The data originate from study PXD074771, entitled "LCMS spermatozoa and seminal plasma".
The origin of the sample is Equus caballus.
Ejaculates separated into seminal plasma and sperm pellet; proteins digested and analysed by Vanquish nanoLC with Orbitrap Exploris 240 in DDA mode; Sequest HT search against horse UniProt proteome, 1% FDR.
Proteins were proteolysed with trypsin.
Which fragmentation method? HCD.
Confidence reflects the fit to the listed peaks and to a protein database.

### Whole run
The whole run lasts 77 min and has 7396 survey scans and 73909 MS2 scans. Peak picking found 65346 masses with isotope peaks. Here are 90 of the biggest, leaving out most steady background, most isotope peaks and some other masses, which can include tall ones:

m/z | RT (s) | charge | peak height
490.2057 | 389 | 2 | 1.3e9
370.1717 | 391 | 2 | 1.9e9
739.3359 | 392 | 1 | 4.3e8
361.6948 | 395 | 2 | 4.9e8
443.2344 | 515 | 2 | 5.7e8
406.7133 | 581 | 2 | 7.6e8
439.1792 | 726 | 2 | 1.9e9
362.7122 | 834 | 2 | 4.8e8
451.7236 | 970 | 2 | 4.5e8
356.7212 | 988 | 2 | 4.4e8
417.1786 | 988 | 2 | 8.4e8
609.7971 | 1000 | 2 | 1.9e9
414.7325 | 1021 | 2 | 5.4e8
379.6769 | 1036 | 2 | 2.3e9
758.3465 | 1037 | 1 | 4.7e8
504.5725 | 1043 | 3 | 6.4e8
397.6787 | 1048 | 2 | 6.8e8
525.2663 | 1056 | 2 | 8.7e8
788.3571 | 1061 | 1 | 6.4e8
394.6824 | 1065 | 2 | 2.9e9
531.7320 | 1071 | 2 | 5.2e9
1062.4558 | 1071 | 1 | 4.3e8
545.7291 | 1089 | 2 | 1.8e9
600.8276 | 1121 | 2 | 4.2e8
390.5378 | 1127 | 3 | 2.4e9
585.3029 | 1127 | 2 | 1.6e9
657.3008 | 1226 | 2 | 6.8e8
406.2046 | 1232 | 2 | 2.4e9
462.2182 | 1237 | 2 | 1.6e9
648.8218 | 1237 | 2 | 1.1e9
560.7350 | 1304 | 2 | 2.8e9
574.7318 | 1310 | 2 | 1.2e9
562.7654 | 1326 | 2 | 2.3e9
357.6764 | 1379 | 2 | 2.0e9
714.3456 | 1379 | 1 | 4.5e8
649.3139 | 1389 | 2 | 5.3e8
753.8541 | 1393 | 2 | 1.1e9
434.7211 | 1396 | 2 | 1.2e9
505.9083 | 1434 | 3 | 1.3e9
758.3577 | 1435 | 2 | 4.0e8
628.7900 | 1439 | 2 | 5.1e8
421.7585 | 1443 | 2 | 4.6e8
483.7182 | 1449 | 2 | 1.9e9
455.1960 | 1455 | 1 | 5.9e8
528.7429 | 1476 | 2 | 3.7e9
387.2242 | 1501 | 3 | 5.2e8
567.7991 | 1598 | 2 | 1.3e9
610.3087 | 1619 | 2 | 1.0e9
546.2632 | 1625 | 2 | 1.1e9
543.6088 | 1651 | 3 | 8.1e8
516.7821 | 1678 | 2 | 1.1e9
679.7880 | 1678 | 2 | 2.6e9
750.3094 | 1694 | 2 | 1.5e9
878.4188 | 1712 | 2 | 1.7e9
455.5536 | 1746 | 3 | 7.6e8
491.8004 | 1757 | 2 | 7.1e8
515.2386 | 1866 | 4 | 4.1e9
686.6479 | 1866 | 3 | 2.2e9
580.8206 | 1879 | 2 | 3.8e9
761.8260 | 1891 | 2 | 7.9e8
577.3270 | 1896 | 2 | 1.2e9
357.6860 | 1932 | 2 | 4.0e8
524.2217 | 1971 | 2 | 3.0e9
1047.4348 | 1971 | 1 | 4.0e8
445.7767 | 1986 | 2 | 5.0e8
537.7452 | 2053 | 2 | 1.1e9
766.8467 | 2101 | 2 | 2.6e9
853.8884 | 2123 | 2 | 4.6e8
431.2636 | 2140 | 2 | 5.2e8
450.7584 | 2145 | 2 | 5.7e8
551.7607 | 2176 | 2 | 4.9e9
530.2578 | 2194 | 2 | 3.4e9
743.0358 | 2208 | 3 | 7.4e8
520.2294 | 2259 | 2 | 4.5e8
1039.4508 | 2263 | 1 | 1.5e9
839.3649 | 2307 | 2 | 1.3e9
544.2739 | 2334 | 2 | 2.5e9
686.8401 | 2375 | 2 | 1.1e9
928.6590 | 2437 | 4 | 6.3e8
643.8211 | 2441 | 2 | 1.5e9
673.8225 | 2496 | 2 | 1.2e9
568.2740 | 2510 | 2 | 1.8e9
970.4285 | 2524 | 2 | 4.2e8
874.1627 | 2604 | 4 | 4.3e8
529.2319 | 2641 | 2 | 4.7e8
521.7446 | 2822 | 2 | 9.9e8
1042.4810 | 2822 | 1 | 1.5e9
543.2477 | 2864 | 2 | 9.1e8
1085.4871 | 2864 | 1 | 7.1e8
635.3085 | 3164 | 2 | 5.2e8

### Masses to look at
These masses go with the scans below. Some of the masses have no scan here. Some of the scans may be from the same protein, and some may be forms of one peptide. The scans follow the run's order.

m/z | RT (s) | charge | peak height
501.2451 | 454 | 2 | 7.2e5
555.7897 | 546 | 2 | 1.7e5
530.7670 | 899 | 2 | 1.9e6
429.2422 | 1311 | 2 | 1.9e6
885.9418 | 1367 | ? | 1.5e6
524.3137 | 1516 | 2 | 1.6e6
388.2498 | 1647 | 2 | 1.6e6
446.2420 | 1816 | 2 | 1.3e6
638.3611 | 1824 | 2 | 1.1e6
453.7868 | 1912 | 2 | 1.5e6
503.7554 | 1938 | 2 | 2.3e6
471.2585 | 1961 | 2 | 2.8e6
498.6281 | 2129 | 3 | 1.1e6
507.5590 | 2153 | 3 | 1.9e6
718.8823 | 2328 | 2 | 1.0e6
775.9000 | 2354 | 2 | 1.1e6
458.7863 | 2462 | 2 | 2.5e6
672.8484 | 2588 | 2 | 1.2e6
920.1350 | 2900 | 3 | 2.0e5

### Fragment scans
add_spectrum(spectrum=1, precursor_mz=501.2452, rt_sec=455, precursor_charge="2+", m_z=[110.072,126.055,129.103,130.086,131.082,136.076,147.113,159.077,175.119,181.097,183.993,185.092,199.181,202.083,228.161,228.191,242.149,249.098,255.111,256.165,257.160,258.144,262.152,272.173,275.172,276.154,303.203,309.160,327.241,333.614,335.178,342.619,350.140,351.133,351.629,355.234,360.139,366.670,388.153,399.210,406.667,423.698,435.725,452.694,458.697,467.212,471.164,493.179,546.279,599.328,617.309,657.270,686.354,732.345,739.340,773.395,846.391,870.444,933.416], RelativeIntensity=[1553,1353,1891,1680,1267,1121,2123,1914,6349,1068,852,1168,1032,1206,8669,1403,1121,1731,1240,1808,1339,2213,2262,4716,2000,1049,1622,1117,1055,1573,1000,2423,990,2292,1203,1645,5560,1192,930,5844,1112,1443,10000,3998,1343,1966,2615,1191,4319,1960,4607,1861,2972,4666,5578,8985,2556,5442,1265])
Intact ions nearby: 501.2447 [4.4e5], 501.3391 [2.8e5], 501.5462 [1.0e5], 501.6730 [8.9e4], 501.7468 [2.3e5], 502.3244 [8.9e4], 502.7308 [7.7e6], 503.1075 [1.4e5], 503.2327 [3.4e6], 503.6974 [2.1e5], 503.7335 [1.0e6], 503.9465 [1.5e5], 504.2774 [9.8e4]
Fragment ions:
175.12	y1 +R
399.21	y3 +SH
599.33	y5 +TV
686.35	y6 +S
773.40	y7 +S
870.44	y8 +P
435.73	y8 2+
110.07	Imm-H
Top hit: MPSSTVSHR
Certainty: near certain

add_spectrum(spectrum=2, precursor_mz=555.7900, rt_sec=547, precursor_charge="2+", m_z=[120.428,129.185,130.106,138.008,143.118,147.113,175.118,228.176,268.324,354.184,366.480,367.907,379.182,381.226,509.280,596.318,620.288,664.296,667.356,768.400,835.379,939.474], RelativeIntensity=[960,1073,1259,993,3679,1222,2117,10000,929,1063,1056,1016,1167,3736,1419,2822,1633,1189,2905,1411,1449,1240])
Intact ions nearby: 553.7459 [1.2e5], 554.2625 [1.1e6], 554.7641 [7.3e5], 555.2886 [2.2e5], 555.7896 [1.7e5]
Fragment ions:
147.11	y1 +K
381.23	y3 +PH
509.28	y5 +GA
596.32	y6 +S
667.36	y7 +A
768.40	y8 +T
939.47	y10 +GN
143.12	a2
Top hit: GLGNTASGAPHK as its M+1 isotope
Certainty: near certain

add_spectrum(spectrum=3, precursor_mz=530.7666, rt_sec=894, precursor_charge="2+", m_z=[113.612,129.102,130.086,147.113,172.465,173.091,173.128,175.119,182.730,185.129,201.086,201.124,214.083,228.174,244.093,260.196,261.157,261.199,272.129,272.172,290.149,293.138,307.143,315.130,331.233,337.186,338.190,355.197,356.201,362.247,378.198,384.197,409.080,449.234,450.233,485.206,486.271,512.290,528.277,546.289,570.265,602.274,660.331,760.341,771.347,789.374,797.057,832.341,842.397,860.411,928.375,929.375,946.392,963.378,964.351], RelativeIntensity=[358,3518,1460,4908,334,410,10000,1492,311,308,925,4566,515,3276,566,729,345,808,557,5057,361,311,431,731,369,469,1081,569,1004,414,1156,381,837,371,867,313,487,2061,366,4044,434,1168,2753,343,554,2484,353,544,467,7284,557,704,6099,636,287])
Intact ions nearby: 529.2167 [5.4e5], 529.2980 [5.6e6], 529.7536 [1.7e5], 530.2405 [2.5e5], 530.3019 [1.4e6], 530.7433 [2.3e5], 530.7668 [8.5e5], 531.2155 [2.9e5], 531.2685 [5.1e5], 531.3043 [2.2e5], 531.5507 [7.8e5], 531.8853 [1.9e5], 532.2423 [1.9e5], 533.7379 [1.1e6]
Fragment ions:
147.11	y1 +K
378.20	y4 +SSG
449.23	y5 +A
546.29	y6 +P
660.33	y7 +N
789.37	y8 +E
860.41	y9 +A
201.12	b2 +SL
129.10	y1-H2O
130.09	y1-NH3
528.28	y6-H2O
842.40	y9-H2O
173.13	a2
173.09	internal AE-CO
185.13	internal LA
201.09	internal AE
244.09	internal EN
315.13	internal AEN
Top hit: SLAENPASSGK
Certainty: near certain

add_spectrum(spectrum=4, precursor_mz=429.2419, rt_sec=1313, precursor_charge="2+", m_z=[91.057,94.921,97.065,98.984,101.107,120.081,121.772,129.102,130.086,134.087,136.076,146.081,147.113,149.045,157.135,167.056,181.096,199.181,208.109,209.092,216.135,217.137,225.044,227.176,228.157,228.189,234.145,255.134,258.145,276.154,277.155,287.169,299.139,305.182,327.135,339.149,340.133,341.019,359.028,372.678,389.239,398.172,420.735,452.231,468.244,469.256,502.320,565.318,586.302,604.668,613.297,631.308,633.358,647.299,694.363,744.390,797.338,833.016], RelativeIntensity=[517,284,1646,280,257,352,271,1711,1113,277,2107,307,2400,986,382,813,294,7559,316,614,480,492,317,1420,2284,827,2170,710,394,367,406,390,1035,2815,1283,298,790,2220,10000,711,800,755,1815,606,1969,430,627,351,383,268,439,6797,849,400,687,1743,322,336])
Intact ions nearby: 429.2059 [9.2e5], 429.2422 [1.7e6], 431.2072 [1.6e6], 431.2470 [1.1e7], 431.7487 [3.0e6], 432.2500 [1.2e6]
Fragment ions:
147.11	y1 +K
234.15	y2 +S
305.18	y3 +A
468.24	y4 +Y
631.31	y5 +Y
744.39	y6 +I
227.18	b2 +LI
129.10	y1-H2O
130.09	y1-NH3
216.14	y2-H2O
287.17	y3-H2O
613.30	y5-H2O
199.18	a2
277.16	internal IY
299.14	internal YY-CO
327.14	internal YY
398.17	internal YYA
101.11	Imm-K
136.08	Imm-Y
Top hit: LIYYASK
Certainty: near certain

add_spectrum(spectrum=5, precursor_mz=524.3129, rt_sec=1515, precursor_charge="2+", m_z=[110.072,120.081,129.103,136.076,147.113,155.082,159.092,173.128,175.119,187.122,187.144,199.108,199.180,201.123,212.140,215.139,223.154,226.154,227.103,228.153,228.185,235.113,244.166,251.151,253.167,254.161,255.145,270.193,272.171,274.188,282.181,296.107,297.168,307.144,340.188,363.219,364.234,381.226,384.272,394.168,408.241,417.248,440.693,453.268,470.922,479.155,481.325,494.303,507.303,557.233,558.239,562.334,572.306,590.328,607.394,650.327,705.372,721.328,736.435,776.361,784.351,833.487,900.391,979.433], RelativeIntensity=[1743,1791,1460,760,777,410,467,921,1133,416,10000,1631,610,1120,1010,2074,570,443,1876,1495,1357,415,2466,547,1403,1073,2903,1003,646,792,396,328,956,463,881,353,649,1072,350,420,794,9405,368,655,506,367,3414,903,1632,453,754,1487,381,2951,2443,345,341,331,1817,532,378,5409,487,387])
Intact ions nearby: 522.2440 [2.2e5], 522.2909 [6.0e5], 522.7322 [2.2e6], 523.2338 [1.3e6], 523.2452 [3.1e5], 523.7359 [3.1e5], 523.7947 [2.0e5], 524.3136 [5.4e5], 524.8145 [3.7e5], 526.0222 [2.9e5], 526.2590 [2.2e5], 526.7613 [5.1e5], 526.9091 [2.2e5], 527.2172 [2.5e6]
Fragment ions:
147.11	y1 +K
244.17	y2 +P
381.23	y3 +H
494.30	y4 +I
607.39	y5 +I
736.44	y6 +E
833.49	y7 +P
417.25	y7 2+
215.14	b2 +TL
129.10	y1-H2O
226.15	y2-H2O
408.24	y7-H2O 2+
187.14	a2
199.11	internal PE-CO
223.15	internal IH-CO
227.10	internal PE
251.15	internal IH
340.19	internal LPE
364.23	internal IIH
453.27	internal LPEI
590.33	internal PEIIH
110.07	Imm-H
Top hit: TLPEIIHPK
Certainty: near certain

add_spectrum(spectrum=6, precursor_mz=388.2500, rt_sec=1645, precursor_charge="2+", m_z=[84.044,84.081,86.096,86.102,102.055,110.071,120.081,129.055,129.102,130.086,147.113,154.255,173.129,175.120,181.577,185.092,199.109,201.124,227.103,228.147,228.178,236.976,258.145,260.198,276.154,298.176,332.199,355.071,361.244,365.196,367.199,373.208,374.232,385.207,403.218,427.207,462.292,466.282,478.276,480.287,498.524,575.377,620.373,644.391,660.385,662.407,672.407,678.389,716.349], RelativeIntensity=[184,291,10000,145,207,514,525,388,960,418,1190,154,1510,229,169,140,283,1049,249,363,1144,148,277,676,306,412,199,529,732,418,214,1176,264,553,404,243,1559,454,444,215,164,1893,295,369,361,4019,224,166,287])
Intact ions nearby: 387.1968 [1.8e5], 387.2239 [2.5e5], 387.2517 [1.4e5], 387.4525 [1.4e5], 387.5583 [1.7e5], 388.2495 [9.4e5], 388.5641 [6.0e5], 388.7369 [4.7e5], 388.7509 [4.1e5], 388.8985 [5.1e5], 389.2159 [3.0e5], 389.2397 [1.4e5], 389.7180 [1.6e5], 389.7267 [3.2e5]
Fragment ions:
147.11	y1 +K
260.20	y2 +L
361.24	y3 +T
462.29	y4 +T
575.38	y5 +I
662.41	y6 +S
201.12	b2 +LS
129.10	y1-H2O
130.09	y1-NH3
644.39	y6-H2O
173.13	a2
403.22	internal SITT
84.08	Imm-K-NH3
86.10	Imm-L/I
Top hit: LSITTLK
Certainty: very likely

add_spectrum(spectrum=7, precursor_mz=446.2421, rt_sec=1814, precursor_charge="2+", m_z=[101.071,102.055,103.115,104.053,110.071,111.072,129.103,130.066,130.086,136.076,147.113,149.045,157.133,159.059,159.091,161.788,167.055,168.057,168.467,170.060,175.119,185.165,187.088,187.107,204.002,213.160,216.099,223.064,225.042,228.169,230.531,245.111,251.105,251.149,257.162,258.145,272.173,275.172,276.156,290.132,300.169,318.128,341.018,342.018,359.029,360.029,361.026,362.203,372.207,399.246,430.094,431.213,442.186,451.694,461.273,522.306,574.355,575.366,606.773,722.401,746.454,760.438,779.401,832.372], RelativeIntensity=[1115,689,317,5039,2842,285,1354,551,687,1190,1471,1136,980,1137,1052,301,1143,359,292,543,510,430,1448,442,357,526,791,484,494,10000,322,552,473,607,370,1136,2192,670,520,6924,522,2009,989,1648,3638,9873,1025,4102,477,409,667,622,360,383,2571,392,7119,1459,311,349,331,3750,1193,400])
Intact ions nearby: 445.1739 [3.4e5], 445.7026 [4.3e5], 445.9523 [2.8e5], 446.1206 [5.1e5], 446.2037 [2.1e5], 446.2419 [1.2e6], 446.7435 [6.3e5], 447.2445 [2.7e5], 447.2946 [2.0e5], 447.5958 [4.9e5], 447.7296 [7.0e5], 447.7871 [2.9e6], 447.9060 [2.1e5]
Fragment ions:
147.11	y1 +K
275.17	y2 +Q
362.20	y3 +S
461.27	y4 +V
574.36	y5 +L
760.44	y6 +W
318.13	b2 +MW
431.21	b3 +L
129.10	y1-H2O
130.09	y1-NH3
257.16	y2-H2O
258.15	y2-NH3
372.21	y6-NH3 2+
290.13	a2
101.07	Imm-Q
104.05	Imm-M
159.09	Imm-W
Top hit: MWLVSQK
Certainty: near certain

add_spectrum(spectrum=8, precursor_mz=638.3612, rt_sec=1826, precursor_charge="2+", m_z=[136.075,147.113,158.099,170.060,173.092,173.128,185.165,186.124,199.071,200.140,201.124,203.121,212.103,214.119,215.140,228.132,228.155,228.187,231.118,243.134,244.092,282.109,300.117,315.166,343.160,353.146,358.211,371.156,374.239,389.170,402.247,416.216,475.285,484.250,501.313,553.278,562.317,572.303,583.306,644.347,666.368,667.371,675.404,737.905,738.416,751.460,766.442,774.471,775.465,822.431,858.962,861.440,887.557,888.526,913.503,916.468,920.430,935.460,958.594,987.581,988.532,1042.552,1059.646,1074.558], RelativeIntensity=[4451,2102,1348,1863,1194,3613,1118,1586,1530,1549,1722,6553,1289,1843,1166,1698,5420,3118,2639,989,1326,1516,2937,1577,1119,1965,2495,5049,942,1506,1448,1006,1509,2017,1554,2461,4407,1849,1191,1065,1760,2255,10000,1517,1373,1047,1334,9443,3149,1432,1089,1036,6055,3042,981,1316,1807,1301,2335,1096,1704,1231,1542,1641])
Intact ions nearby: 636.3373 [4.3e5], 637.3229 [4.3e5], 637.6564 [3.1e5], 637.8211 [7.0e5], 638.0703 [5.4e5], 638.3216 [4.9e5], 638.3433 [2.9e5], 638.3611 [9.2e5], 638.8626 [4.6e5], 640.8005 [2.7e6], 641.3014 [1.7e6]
Fragment ions:
147.11	y1 +K
374.24	y4 +GAV
475.29	y5 +T
562.32	y6 +S
675.40	y7 +I
774.47	y8 +V
887.56	y9 +L
958.59	y10 +A
1059.65	y11 +T
389.17	b4
199.07	b2-H2O
300.12	b3-H2O
371.16	b4-H2O
583.31	b6-H2O
Top hit: ESTALVISTGAVK
Certainty: near certain

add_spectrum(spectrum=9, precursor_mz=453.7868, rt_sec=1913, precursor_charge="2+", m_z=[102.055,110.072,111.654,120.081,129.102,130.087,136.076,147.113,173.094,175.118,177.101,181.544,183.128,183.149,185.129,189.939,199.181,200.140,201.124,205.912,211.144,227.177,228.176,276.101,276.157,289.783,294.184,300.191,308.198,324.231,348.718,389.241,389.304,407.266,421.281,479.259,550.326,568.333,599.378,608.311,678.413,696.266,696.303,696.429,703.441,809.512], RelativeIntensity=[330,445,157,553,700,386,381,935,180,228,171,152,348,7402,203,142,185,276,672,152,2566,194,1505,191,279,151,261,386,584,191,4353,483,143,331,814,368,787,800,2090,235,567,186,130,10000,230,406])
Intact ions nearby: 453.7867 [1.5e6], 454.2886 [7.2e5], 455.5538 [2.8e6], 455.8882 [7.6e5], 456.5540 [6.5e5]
Fragment ions:
147.11	y1 +K
276.16	y2 +E
389.24	y3 +L
599.38	y5 +PI
300.19	y5 2+
696.43	y6 +P
348.72	y6 2+
809.51	y7 +L
211.14	b2 +PL
308.20	b3 +P
129.10	y1-H2O
130.09	y1-NH3
678.41	y6-H2O
183.15	a2
199.18	internal IL-CO
227.18	internal IL
324.23	internal PIL
421.28	internal LPPI
550.33	internal PPILE
102.06	Imm-E
Top hit: PLPPILEK
Certainty: likely

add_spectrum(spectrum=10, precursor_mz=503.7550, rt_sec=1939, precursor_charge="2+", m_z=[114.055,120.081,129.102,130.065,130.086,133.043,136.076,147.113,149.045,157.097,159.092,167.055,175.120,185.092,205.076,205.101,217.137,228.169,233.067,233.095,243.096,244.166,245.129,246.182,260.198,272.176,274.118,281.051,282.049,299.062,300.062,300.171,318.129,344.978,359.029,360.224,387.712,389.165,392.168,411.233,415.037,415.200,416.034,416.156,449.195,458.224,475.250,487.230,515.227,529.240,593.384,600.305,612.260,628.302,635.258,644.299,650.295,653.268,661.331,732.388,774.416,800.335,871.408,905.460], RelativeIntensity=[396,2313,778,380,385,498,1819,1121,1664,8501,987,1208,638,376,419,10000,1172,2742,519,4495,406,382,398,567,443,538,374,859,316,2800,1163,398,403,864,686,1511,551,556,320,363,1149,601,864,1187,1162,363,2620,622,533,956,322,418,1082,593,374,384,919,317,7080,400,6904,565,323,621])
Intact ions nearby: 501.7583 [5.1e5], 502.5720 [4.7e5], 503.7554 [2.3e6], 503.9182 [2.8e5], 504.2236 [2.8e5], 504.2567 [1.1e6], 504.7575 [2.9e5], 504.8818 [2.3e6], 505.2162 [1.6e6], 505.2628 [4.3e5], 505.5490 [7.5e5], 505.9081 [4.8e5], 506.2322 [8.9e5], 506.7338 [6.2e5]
Fragment ions:
147.11	y1 +K
246.18	y2 +V
360.22	y3 +N
475.25	y4 +D
661.33	y5 +W
774.42	y6 +I
387.71	y6 2+
905.46	y7 +M
233.10	b2 +TM
129.10	y1-H2O
130.09	y1-NH3
228.17	y2-H2O
458.22	y4-NH3
644.30	y5-NH3
205.10	a2
272.18	internal IW-CO
300.17	internal IW
415.20	internal IWD
416.16	internal WDN
515.23	internal WDNV
529.24	internal IWDN
159.09	Imm-W
Top hit: TMIWDNVK
Certainty: near certain

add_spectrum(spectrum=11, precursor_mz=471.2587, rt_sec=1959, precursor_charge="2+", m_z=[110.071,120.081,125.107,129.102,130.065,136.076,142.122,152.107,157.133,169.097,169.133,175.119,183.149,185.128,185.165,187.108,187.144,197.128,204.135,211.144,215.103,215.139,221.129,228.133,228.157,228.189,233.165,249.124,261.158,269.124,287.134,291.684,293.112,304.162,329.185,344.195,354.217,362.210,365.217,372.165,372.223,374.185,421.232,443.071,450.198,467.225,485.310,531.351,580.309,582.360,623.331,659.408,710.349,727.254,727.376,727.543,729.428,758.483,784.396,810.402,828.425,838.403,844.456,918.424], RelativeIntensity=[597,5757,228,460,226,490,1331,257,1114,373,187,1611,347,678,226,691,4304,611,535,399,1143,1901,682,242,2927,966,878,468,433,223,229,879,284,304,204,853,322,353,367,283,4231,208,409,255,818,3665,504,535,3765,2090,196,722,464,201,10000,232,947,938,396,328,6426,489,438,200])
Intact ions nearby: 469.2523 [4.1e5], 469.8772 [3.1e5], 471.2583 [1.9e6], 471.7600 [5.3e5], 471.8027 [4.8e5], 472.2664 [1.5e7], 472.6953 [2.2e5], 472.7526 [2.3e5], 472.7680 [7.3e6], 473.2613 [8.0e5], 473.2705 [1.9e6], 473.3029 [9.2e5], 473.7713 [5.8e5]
Fragment ions:
175.12	y1 +R
304.16	y2 +E
467.23	y3 +Y
580.31	y4 +L
727.38	y5 +F
828.43	y6 +T
215.14	b2 +IT
362.21	b3 +F
287.13	y2-NH3
450.20	y3-NH3
710.35	y5-NH3
197.13	b2-H2O
344.20	b3-H2O
187.14	a2
221.13	internal TF-CO
233.17	internal FL-CO
249.12	internal TF
261.16	internal FL
293.11	internal YE
120.08	Imm-F
136.08	Imm-Y
Top hit: ITFLYER
Certainty: near certain

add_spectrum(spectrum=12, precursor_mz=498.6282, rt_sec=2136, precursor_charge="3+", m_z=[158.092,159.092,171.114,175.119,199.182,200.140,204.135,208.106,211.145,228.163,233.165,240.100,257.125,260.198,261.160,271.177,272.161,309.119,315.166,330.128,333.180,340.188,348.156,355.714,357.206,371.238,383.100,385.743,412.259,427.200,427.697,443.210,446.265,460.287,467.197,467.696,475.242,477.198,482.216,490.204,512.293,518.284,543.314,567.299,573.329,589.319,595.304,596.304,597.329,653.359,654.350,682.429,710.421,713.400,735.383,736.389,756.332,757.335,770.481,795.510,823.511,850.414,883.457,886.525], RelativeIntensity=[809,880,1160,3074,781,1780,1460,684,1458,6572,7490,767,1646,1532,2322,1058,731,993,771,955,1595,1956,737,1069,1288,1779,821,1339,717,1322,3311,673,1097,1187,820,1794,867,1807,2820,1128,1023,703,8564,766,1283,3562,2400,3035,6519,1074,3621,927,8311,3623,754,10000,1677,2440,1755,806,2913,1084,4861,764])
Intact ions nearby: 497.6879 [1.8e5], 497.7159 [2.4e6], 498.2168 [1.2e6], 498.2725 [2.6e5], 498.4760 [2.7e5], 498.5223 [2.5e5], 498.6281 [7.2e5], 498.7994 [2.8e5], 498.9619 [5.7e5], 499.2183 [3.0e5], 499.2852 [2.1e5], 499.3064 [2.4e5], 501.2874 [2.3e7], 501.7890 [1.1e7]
Fragment ions:
204.14	y2 +GK
333.18	y3 +E
446.27	y4 +L
543.31	y5 +P
272.16	y5 2+
371.24	b3 +TRI
597.33	b5 +PE
710.42	b6 +L
355.71	b6 2+
823.51	b7 +L
412.26	b7 2+
315.17	y3-H2O
653.36	y6-H2O
654.35	y6-NH3
682.43	a6
795.51	a7
340.19	internal IPE
Top hit: TRIPELLQPLEGK
Certainty: near certain

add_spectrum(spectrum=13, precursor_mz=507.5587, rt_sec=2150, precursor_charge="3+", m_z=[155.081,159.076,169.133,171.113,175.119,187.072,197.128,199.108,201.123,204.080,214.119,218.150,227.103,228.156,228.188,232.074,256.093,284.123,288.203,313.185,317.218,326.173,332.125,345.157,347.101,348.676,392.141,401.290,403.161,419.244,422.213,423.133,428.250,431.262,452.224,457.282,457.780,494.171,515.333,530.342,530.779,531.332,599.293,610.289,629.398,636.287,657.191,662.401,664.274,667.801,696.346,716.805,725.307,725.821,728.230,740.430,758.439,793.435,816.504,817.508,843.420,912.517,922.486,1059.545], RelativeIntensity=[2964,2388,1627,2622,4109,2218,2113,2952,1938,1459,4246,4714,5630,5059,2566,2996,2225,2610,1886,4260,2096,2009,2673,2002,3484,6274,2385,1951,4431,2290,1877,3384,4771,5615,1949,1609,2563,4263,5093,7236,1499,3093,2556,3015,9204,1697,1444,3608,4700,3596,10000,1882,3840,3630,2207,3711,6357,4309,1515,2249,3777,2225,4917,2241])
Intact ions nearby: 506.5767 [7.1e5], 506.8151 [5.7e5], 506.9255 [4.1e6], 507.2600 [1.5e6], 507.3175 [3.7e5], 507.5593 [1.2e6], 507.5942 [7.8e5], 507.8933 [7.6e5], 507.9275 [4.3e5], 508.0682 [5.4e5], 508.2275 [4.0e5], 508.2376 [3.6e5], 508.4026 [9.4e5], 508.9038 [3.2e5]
Fragment ions:
175.12	y1 +R
288.20	y2 +L
401.29	y3 +L
515.33	y4 +N
662.40	y5 +F
793.44	y6 +M
922.49	y7 +E
1059.55	y8 +H
610.29	y9 2+ +C[Carbamidomethyl]
667.80	y10 2+ +D
725.31	y11 2+ +D
187.07	b2 +AD
728.23	b6
716.81	y11-NH3 2+
159.08	a2
Top hit: ADDC[Carbamidomethyl]HEMFNLLR
Certainty: near certain

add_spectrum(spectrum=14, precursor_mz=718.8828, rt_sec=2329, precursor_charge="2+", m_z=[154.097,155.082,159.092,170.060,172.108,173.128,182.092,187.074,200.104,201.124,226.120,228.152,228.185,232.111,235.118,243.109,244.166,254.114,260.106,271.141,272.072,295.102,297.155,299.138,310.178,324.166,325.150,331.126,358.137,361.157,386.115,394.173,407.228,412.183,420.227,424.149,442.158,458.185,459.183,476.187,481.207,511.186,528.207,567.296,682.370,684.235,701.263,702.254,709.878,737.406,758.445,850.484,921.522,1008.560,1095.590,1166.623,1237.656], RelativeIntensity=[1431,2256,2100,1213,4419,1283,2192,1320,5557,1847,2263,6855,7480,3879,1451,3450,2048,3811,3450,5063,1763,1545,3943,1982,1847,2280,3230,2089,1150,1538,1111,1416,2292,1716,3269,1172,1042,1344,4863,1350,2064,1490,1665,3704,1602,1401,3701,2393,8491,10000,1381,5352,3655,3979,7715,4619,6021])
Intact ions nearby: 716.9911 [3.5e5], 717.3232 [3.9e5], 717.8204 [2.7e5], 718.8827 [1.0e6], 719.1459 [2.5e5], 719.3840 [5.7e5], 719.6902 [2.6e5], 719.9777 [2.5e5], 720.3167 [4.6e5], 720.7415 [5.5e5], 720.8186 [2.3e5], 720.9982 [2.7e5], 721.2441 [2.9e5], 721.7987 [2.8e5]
Fragment ions:
420.23	y3 +C[Carbamidomethyl]IK
567.30	y4 +F
737.41	y6 +GL
850.48	y7 +I
921.52	y8 +A
1008.56	y9 +S
1095.59	y10 +S
1166.62	y11 +A
1237.66	y12 +A
200.10	b2 +QA
271.14	b3 +A
182.09	b2-H2O
254.11	b3-NH3
324.17	b4-H2O
325.15	b4-NH3
412.18	b5-NH3
172.11	a2
709.88	prec-H2O 2+
Top hit: QAAASSAIGLFC[Carbamidomethyl]IK
Certainty: near certain

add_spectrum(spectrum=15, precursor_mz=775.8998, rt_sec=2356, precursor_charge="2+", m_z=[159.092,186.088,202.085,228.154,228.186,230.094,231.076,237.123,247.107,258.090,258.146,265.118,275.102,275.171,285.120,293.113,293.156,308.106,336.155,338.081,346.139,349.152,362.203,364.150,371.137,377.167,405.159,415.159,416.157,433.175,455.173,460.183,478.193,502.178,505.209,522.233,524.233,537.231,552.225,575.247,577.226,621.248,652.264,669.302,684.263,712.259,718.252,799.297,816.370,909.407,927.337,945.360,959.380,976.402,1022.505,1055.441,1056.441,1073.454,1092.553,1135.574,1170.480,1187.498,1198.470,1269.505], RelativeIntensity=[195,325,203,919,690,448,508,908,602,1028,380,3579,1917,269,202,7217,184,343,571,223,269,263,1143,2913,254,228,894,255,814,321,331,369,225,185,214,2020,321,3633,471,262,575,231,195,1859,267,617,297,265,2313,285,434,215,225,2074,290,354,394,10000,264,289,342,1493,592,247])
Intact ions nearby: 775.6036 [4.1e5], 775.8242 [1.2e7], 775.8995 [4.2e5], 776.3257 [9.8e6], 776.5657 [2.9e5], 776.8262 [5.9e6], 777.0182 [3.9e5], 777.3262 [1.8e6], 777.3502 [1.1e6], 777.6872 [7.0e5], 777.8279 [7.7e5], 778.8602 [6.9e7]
Fragment ions:
909.41	y7
1022.51	y8 +L
1135.57	y9 +L
202.09	b2 +NS
258.15	y2-H2O
285.12	b3-H2O
Top hit: NSTLLLIQTMC[Carbamidomethyl]EK
Certainty: very likely

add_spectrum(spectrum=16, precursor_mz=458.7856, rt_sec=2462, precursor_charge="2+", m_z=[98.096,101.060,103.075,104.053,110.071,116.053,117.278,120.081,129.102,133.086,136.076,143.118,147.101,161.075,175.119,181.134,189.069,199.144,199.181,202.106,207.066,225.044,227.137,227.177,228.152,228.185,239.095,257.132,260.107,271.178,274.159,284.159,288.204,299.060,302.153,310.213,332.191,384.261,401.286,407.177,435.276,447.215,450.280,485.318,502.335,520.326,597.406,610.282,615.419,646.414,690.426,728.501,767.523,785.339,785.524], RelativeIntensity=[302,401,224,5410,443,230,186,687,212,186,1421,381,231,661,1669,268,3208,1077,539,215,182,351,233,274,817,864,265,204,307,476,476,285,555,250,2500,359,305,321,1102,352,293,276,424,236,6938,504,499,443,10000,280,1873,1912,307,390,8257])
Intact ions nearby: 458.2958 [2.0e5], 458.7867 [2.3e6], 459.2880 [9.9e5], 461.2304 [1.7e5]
Fragment ions:
175.12	y1 +R
288.20	y2 +L
401.29	y3 +L
502.34	y4 +T
615.42	y5 +L
728.50	y6 +I
785.52	y7 +G
189.07	b2 +MG
302.15	b3 +I
271.18	y2-NH3
384.26	y3-NH3
597.41	y5-H2O
161.08	a2
274.16	a3
199.18	internal IL-CO
227.18	internal IL
104.05	Imm-M
Top hit: MGILTLLR
Certainty: near certain

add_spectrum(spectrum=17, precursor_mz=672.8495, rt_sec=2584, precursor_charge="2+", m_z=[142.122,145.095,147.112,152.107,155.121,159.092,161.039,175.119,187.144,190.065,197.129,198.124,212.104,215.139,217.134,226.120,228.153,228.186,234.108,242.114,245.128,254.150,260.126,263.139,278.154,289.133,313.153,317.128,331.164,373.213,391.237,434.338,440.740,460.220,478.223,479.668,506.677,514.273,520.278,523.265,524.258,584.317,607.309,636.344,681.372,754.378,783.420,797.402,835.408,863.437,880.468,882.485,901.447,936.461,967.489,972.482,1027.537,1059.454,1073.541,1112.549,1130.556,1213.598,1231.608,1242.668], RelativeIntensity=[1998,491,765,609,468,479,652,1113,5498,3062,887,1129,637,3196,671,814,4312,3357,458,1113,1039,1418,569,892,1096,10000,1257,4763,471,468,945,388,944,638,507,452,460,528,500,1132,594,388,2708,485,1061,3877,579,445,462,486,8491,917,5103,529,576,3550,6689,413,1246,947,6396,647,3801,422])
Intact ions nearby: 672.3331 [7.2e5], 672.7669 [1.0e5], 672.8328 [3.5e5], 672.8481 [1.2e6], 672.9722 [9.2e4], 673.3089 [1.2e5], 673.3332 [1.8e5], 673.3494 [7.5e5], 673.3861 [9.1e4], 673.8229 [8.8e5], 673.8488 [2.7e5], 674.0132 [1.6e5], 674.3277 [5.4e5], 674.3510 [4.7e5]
Fragment ions:
147.11	y1 +K
278.15	y2 +M
391.24	y3 +L
520.28	y4 +E
607.31	y5 +S
754.38	y6 +F
901.45	y7 +F
972.48	y8 +A
1073.54	y9 +T
1130.56	y10 +G
1231.61	y11 +T
215.14	b2 +IT
373.21	b4 +GT
1112.55	y10-H2O
1213.60	y11-H2O
197.13	b2-H2O
254.15	b3-H2O
936.46	b9-H2O
187.14	a2
242.11	internal TGT-H2O
260.13	internal TGT
331.16	internal TGTA
Top hit: ITGTAFFSELMK
Certainty: near certain

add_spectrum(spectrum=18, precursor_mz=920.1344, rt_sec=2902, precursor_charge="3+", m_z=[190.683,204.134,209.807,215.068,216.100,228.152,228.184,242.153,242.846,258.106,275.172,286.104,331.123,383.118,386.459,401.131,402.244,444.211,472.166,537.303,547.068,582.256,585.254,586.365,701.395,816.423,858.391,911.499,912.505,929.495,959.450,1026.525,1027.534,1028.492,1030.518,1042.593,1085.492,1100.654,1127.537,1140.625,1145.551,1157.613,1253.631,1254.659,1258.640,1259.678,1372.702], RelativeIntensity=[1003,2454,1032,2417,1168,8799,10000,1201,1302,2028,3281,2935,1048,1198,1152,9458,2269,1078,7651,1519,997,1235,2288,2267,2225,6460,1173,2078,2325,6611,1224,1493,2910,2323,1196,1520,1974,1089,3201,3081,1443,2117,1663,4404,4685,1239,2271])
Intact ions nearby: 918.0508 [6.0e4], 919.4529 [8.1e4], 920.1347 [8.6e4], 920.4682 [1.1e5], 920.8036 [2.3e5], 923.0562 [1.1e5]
Fragment ions:
402.24	y3 +VQR
586.37	y5 +AI
701.40	y6 +D
816.42	y7 +D
929.50	y8 +L
1042.59	y9 +I
1157.61	y10 +D
1372.70	y12 +NT
858.39	b7
959.45	b8 +T
1145.55	b10 +SV
1258.64	b11 +I
911.50	y8-H2O
1127.54	b10-H2O
331.12	internal NTD
444.21	internal NTDI
912.51	y8-H2O M+1
Top hit: EDIYSHLTSVIQNTDILDDAIVQR
Certainty: near certain

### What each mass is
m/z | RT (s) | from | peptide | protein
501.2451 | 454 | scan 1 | MPSSTVSHR | MROH2B
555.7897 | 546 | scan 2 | GLGNTASGAPHK as its M+1 isotope | MROH2B
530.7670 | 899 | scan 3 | SLAENPASSGK | MROH2B
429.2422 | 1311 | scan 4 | LIYYASK | MROH2B
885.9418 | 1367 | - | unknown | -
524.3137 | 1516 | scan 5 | TLPEIIHPK | MROH2B
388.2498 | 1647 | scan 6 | LSITTLK | MROH2B
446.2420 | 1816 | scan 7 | MWLVSQK | MROH2B
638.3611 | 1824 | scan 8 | ESTALVISTGAVK | MROH2B
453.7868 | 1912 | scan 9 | PLPPILEK (uncertain) | -
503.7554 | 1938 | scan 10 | TMIWDNVK | MROH2B
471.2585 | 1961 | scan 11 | ITFLYER | MROH2B
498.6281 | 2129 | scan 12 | TRIPELLQPLEGK | MROH2B
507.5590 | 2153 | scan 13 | ADDC[Carbamidomethyl]HEMFNLLR | MROH2B
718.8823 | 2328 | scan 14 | QAAASSAIGLFC[Carbamidomethyl]IK | MROH2B
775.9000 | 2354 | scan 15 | NSTLLLIQTMC[Carbamidomethyl]EK | MROH2B
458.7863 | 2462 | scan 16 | MGILTLLR | MROH2B
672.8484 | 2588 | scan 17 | ITGTAFFSELMK | MROH2B
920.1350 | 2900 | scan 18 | EDIYSHLTSVIQNTDILDDAIVQR | MROH2B

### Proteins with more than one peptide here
- Scans 1, 2, 3, 4, 5, 6, 7, 8, 10, 11, 12, 13, 14, 15, 16, 17 and 18: 17 peptides of Maestro heat like repeat family member 2B (MROH2B, F7AX38). These scans cover residues 27-57, 327-334, 368-380, 486-498, 532-540, 547-559, 854-860, 871-897, 944-957, 1102-1112, 1174-1182, 1200-1206, 1276-1287 and 1322-1333 of its 1582 residues.